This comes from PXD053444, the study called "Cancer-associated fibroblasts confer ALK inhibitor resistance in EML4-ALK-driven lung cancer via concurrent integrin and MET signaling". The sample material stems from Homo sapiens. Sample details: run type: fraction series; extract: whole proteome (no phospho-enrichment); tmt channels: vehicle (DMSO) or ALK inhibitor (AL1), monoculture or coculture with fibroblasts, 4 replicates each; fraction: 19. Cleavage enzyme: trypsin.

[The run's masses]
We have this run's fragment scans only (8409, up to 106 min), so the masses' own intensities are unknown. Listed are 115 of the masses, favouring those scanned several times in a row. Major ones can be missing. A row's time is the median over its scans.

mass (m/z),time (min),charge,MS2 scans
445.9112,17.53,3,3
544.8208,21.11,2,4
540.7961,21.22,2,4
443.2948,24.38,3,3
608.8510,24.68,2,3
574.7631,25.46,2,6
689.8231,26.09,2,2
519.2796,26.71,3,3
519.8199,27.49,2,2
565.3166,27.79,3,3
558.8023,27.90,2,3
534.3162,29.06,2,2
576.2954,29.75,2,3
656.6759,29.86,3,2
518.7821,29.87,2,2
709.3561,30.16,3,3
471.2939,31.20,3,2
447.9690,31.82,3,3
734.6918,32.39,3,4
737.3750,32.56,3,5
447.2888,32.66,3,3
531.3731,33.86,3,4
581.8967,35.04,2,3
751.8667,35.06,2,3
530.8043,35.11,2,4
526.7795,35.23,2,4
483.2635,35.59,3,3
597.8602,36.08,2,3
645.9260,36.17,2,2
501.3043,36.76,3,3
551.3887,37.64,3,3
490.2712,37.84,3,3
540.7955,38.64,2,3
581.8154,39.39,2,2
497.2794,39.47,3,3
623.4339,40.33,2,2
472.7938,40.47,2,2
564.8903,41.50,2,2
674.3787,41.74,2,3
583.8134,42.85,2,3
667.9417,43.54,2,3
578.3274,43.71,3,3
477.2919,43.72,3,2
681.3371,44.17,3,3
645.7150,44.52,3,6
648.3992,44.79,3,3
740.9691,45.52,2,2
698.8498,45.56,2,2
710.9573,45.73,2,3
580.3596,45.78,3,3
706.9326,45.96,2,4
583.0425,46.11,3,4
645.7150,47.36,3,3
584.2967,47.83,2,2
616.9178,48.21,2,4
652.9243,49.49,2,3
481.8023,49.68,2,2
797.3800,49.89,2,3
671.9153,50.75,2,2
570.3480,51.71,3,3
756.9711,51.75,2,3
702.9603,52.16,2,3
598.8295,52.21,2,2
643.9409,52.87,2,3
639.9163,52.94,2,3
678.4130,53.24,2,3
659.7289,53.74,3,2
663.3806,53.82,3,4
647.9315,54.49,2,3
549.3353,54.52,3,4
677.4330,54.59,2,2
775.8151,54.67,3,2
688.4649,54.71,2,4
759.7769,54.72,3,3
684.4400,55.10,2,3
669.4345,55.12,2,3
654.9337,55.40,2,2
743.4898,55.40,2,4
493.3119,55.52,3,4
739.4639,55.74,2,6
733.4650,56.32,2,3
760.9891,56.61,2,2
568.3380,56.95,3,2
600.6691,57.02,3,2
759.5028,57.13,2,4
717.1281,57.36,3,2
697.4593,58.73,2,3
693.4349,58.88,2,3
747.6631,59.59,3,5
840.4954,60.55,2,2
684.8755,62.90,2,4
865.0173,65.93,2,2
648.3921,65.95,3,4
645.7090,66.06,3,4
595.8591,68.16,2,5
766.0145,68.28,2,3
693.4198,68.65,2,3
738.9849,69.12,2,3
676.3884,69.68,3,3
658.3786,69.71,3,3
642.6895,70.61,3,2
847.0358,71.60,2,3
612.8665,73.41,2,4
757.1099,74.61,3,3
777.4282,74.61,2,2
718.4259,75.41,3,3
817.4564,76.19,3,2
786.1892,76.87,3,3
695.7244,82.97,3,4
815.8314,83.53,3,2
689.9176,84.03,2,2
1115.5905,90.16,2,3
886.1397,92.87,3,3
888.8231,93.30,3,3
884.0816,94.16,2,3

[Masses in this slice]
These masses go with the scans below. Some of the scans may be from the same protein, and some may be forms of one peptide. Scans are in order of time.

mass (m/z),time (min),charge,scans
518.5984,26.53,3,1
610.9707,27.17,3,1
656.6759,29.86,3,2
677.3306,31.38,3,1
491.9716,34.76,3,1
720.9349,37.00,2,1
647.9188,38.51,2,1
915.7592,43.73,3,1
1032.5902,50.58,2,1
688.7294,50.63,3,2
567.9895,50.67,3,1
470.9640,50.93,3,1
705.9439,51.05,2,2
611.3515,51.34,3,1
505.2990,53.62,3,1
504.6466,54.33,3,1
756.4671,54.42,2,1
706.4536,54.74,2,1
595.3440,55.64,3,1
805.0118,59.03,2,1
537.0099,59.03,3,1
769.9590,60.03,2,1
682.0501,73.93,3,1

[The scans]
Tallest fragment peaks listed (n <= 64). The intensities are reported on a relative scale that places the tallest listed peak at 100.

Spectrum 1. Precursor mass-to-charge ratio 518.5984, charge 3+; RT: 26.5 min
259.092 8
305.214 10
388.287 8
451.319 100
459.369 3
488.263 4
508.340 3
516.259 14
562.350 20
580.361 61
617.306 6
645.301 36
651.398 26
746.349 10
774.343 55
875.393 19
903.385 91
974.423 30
Best candidate: VREMEEEAEK[TMTpro]
Confidence in the match: 99%
Assignments: 451.319 y_1, 580.361 y_2, 651.398 y_3, 516.259 b_4, 645.301 b_5, 774.343 b_6, 903.385 b_7, 974.423 b_8, 562.350 y_2-H2O, 488.263 a_4, 617.306 a_5, 746.349 a_6, 875.393 a_7, 259.092 int(EE), 305.214 intact tag

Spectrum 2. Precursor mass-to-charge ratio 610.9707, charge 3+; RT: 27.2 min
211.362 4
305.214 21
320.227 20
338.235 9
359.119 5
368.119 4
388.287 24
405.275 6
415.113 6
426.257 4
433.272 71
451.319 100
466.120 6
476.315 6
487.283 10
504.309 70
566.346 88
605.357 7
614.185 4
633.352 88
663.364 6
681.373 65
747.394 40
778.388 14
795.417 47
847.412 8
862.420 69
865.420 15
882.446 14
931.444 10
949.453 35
Best candidate: [TMTpro]-QAENDSSNDDK[TMTpro]
Confidence in the match: 99%
Assignments: 451.319 y_1, 566.346 y_2, 681.373 y_3, 795.417 y_4, 882.446 y_5, 433.272 b_1, 504.309 b_2, 633.352 b_3, 747.394 b_4, 862.420 b_5, 949.453 b_6, 663.364 y_3-H2O, 778.388 y_4-NH3, 865.420 y_5-NH3, 487.283 b_2-NH3, 931.444 b_6-H2O, 405.275 a_1, 476.315 a_2, 605.357 a_3, 359.119 int(END), 305.214 intact tag

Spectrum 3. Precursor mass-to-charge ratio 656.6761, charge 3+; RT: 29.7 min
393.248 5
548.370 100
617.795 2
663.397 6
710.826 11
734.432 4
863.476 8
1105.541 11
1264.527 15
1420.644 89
Best candidate: [TMTpro]-RAAEEEDEADPK[TMTpro]
Confidence in the match: 90%
Assignments: 548.370 y_2, 663.397 y_3, 734.432 y_4, 863.476 y_5, 1105.541 b_7, 617.795 b_8(2+), 1420.644 b_10, 710.826 b_10(2+)

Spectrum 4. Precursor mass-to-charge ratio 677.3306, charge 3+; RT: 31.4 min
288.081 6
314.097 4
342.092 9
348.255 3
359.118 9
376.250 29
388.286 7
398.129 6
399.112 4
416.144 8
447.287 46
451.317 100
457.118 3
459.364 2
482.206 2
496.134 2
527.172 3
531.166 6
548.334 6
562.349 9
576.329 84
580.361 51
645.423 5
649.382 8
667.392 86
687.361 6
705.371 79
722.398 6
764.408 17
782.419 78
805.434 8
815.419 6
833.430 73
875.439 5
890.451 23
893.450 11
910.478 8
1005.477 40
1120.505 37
Best candidate: [TMTpro]-AAEEQGDDQDSEK[TMTpro]
Confidence in the match: 99%
Assignments: 451.317 y_1, 580.361 y_2, 667.392 y_3, 782.419 y_4, 910.478 y_5, 376.250 b_1, 447.287 b_2, 576.329 b_3, 705.371 b_4, 833.430 b_5, 890.451 b_6, 1005.477 b_7, 1120.505 b_8, 562.349 y_2-H2O, 649.382 y_3-H2O, 764.408 y_4-H2O, 893.450 y_5-NH3, 687.361 b_4-H2O, 815.419 b_5-H2O, 348.255 a_1, 548.334 a_3, 805.434 a_5, 288.081 int(GDD), 359.118 int(DDQ)

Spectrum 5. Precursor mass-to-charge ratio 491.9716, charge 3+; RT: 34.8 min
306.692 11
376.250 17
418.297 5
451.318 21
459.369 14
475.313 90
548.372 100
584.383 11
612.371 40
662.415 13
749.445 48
Best candidate: [TMTpro]-AVHISNPK[TMTpro]
Confidence in the match: 99%
Assignments: 451.318 y_1, 548.372 y_2, 662.415 y_3, 749.445 y_4, 376.250 b_1, 475.313 b_2, 612.371 b_3, 306.692 b_3(2+), 584.383 a_3

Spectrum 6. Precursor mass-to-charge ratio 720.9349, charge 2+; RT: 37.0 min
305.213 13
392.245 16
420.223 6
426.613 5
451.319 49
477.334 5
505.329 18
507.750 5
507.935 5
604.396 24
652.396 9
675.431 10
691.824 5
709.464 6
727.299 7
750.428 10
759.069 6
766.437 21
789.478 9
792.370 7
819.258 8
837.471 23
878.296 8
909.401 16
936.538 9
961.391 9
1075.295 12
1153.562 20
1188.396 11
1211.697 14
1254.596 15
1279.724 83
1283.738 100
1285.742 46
Best candidate: [TMTpro]-SIVANSNK[TMTpro]
Confidence in the match: 99%
Assignments: 451.319 y_1, 652.396 y_3, 766.437 y_4, 837.471 y_5, 936.538 y_6, 392.245 b_1, 505.329 b_2, 604.396 b_3, 675.431 b_4, 789.478 b_5, 477.334 a_2, 305.213 intact tag

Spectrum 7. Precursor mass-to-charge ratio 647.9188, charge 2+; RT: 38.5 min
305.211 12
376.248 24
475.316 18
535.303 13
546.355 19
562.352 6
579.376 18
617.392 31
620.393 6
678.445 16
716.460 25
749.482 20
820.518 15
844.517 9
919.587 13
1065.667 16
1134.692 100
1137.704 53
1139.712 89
Best candidate: [TMTpro]-AVAAVQK[TMTpro]
Confidence in the match: 99%
Assignments: 579.376 y_2, 678.445 y_3, 749.482 y_4, 820.518 y_5, 919.587 y_6, 376.248 b_1, 475.316 b_2, 546.355 b_3, 617.392 b_4, 716.460 b_5, 844.517 b_6, 562.352 y_2-NH3, 305.211 intact tag

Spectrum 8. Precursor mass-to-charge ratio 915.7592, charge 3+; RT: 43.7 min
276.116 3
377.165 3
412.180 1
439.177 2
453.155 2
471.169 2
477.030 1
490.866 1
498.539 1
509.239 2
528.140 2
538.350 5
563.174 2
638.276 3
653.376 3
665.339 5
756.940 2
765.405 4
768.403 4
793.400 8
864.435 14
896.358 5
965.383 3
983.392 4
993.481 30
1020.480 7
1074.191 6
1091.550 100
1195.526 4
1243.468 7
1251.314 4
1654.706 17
Best candidate: [TMTpro]-GSSEQAESDNMDVPPEDDSK[TMTpro]
Confidence in the match: 90%
Assignments: 538.350 y_2, 653.376 y_3, 768.403 y_4, 1091.550 y_7, 665.339 b_4, 793.400 b_5, 864.435 b_6, 993.481 b_7, 1195.526 b_9, 1654.706 b_13, 765.405 a_5

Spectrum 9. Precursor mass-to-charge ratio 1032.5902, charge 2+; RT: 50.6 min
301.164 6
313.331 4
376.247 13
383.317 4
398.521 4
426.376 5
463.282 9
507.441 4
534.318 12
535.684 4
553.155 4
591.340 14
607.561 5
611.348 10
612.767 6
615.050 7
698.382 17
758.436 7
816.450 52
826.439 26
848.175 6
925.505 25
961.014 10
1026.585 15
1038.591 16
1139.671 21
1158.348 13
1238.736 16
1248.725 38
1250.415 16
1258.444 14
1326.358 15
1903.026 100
Best candidate: [TMTpro]-ASAGPQPLLVQSC[Carbamidomethyl]K[TMTpro]
Confidence in the match: 99%
Assignments: 611.348 y_2, 698.382 y_3, 826.439 y_4, 925.505 y_5, 1038.591 y_6, 1248.725 y_8, 376.247 b_1, 463.282 b_2, 534.318 b_3, 591.340 b_4, 816.450 b_6, 1026.585 b_8, 1139.671 b_9, 1238.736 b_10

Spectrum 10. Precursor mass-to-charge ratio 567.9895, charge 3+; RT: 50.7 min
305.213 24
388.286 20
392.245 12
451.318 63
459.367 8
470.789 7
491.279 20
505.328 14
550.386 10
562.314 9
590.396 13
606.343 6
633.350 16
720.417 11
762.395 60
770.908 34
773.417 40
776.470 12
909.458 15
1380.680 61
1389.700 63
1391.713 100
Best candidate: [TMTpro]-ADAAEFWRK[TMTpro]
Confidence in the match: 99%
Assignments: 451.318 y_1, 470.789 y_4(2+), 606.343 y_7(2+), 491.279 b_2, 562.314 b_3, 633.350 b_4, 762.395 b_5, 909.458 b_6, 590.396 y_2-NH3, 776.470 y_3-NH3, 305.213 intact tag

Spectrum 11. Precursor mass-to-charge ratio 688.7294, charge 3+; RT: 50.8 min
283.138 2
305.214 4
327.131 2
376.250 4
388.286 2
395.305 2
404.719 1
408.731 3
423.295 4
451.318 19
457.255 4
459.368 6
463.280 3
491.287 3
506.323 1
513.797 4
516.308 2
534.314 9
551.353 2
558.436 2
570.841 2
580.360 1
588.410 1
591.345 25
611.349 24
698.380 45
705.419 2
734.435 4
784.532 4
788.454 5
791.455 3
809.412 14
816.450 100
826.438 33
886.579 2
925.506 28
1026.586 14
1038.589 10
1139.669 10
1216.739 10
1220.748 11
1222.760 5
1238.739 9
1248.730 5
Same neutral mass as scan 9, in a different charge state and at about the same time. Shared peaks include that scan's b_9, b_10, y_2, y_3, y_4, y_5, y_6 and y_8.
Best candidate: [TMTpro]-ASAGPQPLLVQSC[Carbamidomethyl]K[TMTpro]
Confidence in the match: 99%
Assignments: 451.318 y_1, 611.349 y_2, 698.380 y_3, 826.438 y_4, 925.506 y_5, 1038.589 y_6, 1248.730 y_8, 376.250 b_1, 463.280 b_2, 534.314 b_3, 591.345 b_4, 816.450 b_6, 1026.586 b_8, 1139.669 b_9, 1238.739 b_10, 809.412 y_4-NH3, 404.719 y_4-H2O(2+), 516.308 b_3-H2O, 506.323 a_3, 788.454 a_6, 283.138 int(GPQ), 423.295 int(PLLV), 551.353 int(PLLVQ), 305.214 intact tag

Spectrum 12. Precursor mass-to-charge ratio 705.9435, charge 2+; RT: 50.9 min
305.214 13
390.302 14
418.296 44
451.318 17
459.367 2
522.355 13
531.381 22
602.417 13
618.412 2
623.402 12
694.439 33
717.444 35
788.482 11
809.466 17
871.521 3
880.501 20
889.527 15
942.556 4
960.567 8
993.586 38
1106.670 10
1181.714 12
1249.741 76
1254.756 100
Best candidate: [TMTpro]-ILADATAK[TMTpro]
Confidence in the match: 99%
Assignments: 451.318 y_1, 522.355 y_2, 623.402 y_3, 694.439 y_4, 809.466 y_5, 880.501 y_6, 993.586 y_7, 418.296 b_1, 531.381 b_2, 602.417 b_3, 717.444 b_4, 788.482 b_5, 889.527 b_6, 960.567 b_7, 871.521 b_6-H2O, 942.556 b_7-H2O, 390.302 a_1, 305.214 intact tag

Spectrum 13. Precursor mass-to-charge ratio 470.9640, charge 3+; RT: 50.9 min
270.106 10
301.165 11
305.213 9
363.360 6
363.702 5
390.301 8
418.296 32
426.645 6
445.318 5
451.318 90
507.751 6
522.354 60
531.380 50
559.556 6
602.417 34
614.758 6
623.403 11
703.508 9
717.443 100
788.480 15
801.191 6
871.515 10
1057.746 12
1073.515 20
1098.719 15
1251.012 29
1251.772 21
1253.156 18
The same neutral mass as scan 12, at another charge and at about the same time. The peaks in common include scan 12's b_1, b_2, b_3, b_4, b_5, y_1, y_2 and y_3.
Best candidate: [TMTpro]-ILADATAK[TMTpro]
Confidence in the match: 99%
Assignments: 451.318 y_1, 522.354 y_2, 623.403 y_3, 418.296 b_1, 531.380 b_2, 602.417 b_3, 717.443 b_4, 788.480 b_5, 871.515 b_6-H2O, 390.301 a_1, 305.213 intact tag

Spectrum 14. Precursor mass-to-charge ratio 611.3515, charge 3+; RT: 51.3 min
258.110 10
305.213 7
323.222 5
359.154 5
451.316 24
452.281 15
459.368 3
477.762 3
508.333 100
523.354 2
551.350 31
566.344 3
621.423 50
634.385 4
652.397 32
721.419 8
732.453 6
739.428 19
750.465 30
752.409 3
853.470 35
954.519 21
Best candidate: [TMTpro]-FVTSNTQELGK[TMTpro]
Confidence in the match: 99%
Assignments: 451.316 y_1, 621.423 y_3, 750.465 y_4, 452.281 b_1, 551.350 b_2, 652.397 b_3, 739.428 b_4, 853.470 b_5, 954.519 b_6, 732.453 y_4-H2O, 634.385 b_3-H2O, 721.419 b_4-H2O, 523.354 a_2, 359.154 int(TQE), 305.213 intact tag

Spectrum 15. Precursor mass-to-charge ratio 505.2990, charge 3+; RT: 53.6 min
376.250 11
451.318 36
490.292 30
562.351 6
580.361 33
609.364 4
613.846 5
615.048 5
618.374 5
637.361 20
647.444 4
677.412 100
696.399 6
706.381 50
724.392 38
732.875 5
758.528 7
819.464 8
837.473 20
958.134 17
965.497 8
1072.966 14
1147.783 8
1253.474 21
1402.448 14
Best candidate: [TMTpro]-ANFSLPEK[TMTpro]
Confidence in the match: 99%
Assignments: 451.318 y_1, 580.361 y_2, 677.412 y_3, 376.250 b_1, 490.292 b_2, 637.361 b_3, 724.392 b_4, 837.473 b_5, 562.351 y_2-H2O, 706.381 b_4-H2O, 819.464 b_5-H2O, 609.364 a_3, 696.399 a_4

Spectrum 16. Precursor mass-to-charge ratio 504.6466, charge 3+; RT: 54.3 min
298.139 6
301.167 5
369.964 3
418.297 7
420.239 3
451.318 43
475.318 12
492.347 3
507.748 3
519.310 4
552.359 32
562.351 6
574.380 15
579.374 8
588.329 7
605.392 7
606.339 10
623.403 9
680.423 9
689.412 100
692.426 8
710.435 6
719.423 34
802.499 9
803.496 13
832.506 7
Best candidate: [TMTpro]-LGVDISATK[TMTpro]
Confidence in the match: 99%
Assignments: 451.318 y_1, 623.403 y_3, 710.435 y_4, 519.310 y_7(2+), 418.297 b_1, 475.318 b_2, 689.412 b_4, 802.499 b_5, 605.392 y_3-H2O, 692.426 y_4-H2O

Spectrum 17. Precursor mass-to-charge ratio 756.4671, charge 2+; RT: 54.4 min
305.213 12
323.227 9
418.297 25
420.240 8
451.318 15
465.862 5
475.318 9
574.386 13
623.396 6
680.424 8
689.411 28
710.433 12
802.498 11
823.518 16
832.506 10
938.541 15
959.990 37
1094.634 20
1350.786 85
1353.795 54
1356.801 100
Same neutral mass as scan 16, in a different charge state and at about the same time. Shared peaks include that scan's b_1, b_2, b_4, b_5, y_1, y_3 and y_4.
Best candidate: [TMTpro]-LGVDISATK[TMTpro]
Confidence in the match: 99%
Assignments: 451.318 y_1, 623.396 y_3, 710.433 y_4, 823.518 y_5, 938.541 y_6, 1094.634 y_8, 418.297 b_1, 475.318 b_2, 574.386 b_3, 689.411 b_4, 802.498 b_5, 305.213 intact tag

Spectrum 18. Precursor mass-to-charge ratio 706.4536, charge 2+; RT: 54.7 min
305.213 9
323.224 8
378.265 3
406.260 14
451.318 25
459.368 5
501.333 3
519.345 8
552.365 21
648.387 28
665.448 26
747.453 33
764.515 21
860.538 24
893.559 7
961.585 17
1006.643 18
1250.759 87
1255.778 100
Best candidate: [TMTpro]-TLEVLTK[TMTpro]
Confidence in the match: 99%
Assignments: 451.318 y_1, 552.365 y_2, 665.448 y_3, 764.515 y_4, 893.559 y_5, 1006.643 y_6, 406.260 b_1, 519.345 b_2, 648.387 b_3, 747.453 b_4, 860.538 b_5, 961.585 b_6, 501.333 b_2-H2O, 378.265 a_1, 305.213 intact tag

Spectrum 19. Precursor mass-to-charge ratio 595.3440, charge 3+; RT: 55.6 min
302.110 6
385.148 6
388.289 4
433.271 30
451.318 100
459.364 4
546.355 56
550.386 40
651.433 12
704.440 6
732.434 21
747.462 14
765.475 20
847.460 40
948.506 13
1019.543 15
Best candidate: [TMTpro]-QLWDTANTVK[TMTpro]
Confidence in the match: 99%
Assignments: 451.318 y_1, 550.386 y_2, 651.433 y_3, 765.475 y_4, 433.271 b_1, 546.355 b_2, 732.434 b_3, 847.460 b_4, 948.506 b_5, 1019.543 b_6, 747.462 y_4-H2O, 704.440 a_3, 302.110 int(WD)

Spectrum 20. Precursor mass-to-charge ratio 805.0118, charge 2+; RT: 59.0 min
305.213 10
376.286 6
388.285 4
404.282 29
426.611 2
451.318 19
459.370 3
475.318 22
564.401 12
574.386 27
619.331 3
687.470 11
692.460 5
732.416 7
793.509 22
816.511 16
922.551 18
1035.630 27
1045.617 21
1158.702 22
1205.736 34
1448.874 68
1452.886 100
Best candidate: [TMTpro]-VAVLETQLK[TMTpro]
Confidence in the match: 99%
Assignments: 451.318 y_1, 564.401 y_2, 692.460 y_3, 793.509 y_4, 922.551 y_5, 1035.630 y_6, 1205.736 y_8, 404.282 b_1, 475.318 b_2, 574.386 b_3, 687.470 b_4, 816.511 b_5, 1045.617 b_7, 1158.702 b_8, 376.286 a_1, 305.213 intact tag

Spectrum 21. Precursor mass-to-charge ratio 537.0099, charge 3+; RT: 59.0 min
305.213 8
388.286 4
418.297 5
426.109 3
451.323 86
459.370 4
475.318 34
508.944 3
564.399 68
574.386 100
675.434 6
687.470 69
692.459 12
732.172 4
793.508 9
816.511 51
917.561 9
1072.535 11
The same neutral mass as scan 20, at another charge and at about the same time. Recurring here: that scan's b_2, b_3, b_4, b_5, y_1, y_2, y_3 and y_4.
Best candidate: [TMTpro]-VAVLETQLK[TMTpro]
Confidence in the match: 99%
Assignments: 451.323 y_1, 564.399 y_2, 692.459 y_3, 793.508 y_4, 475.318 b_2, 574.386 b_3, 687.470 b_4, 816.511 b_5, 917.561 b_6, 675.434 y_3-NH3, 305.213 intact tag

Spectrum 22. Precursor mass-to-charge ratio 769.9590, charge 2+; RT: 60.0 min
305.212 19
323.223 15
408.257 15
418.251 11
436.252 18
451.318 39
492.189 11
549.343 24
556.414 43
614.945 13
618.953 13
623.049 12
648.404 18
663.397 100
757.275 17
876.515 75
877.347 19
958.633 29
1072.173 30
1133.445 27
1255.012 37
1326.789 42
Best candidate: [TMTpro]-MLVIDPDK[TMTpro]
Confidence in the match: 98%
Assignments: 451.318 y_1, 663.397 y_3, 436.252 b_1, 648.404 b_3, 876.515 b_5, 408.257 a_1, 305.212 intact tag

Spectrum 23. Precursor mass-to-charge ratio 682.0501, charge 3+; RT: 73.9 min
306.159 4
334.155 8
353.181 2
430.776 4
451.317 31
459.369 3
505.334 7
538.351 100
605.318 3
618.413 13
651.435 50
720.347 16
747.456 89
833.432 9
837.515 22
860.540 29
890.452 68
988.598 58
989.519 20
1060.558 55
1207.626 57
Best candidate: [TMTpro]-NGEDLGVAFWISK[TMTpro]
Confidence in the match: 99%
Assignments: 451.317 y_1, 538.351 y_2, 651.435 y_3, 837.515 y_4, 605.318 b_3, 720.347 b_4, 833.432 b_5, 890.452 b_6, 989.519 b_7, 1060.558 b_8, 1207.626 b_9, 306.159 int(FW-CO), 334.155 int(FW)

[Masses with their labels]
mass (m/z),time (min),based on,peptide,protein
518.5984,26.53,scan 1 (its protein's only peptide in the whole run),VREMEEEAEK[TMTpro],PABPN1 (or a close relative) (rests on one peptide)
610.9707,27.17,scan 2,[TMTpro]-QAENDSSNDDK[TMTpro],SRRT
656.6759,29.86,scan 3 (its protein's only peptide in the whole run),[TMTpro]-RAAEEEDEADPK[TMTpro],PTMS (rests on one peptide)
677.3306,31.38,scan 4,[TMTpro]-AAEEQGDDQDSEK[TMTpro],HNRNPUL2
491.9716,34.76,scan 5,[TMTpro]-AVHISNPK[TMTpro],FARSB
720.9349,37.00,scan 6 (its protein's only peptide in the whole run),[TMTpro]-SIVANSNK[TMTpro],WASHC5 (rests on one peptide)
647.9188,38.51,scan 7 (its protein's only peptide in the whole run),[TMTpro]-AVAAVQK[TMTpro],PIGS (or a close relative) (rests on one peptide)
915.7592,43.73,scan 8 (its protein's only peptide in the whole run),[TMTpro]-GSSEQAESDNMDVPPEDDSK[TMTpro],ILF3 (rests on one peptide)
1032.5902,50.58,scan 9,[TMTpro]-ASAGPQPLLVQSC[Carbamidomethyl]K[TMTpro],TLN1
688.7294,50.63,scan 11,[TMTpro]-ASAGPQPLLVQSC[Carbamidomethyl]K[TMTpro],TLN1
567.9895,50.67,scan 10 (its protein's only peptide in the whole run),[TMTpro]-ADAAEFWRK[TMTpro],CBL (or a close relative) (rests on one peptide)
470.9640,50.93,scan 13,[TMTpro]-ILADATAK[TMTpro],TLN1
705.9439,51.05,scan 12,[TMTpro]-ILADATAK[TMTpro],TLN1
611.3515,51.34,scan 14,[TMTpro]-FVTSNTQELGK[TMTpro],SRRT
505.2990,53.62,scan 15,[TMTpro]-ANFSLPEK[TMTpro],HNRNPUL2
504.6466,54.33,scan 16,[TMTpro]-LGVDISATK[TMTpro],FARSB
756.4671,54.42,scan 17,[TMTpro]-LGVDISATK[TMTpro],FARSB
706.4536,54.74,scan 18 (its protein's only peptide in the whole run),[TMTpro]-TLEVLTK[TMTpro],RBM26 (or a close relative) (rests on one peptide)
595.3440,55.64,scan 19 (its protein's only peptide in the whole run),[TMTpro]-QLWDTANTVK[TMTpro],GYS1 (rests on one peptide)
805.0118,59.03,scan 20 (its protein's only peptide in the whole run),[TMTpro]-VAVLETQLK[TMTpro],KANK2 (rests on one peptide)
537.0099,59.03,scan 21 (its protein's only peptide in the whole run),[TMTpro]-VAVLETQLK[TMTpro],KANK2 (rests on one peptide)
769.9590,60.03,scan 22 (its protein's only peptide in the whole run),[TMTpro]-MLVIDPDK[TMTpro],MAPK9 (rests on one peptide)
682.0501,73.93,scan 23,[TMTpro]-NGEDLGVAFWISK[TMTpro],HNRNPUL2

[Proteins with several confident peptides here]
- Scans 2 and 14: 2 peptides of Serrate RNA effector molecule homolog (SRRT, Q9BXP5). These scans cover residues 314-324 and 700-710 of its 876 residues.
- Scans 4, 15 and 23: 3 peptides of Heterogeneous nuclear ribonucleoprotein U-like protein 2 (HNRNPUL2, Q1KMD3). These scans cover residues 175-187, 379-391 and 594-601 of its 747 residues.
- Scans 5, 16 and 17: 2 peptides of Phenylalanine--tRNA ligase beta subunit (FARSB, Q9NSD9). These scans cover residues 427-443 of its 589 residues.
- Scans 9, 11, 12 and 13: 2 peptides of Talin-1 (TLN1, Q9Y490). These scans cover residues 862-869 and 944-957 of its 2541 residues.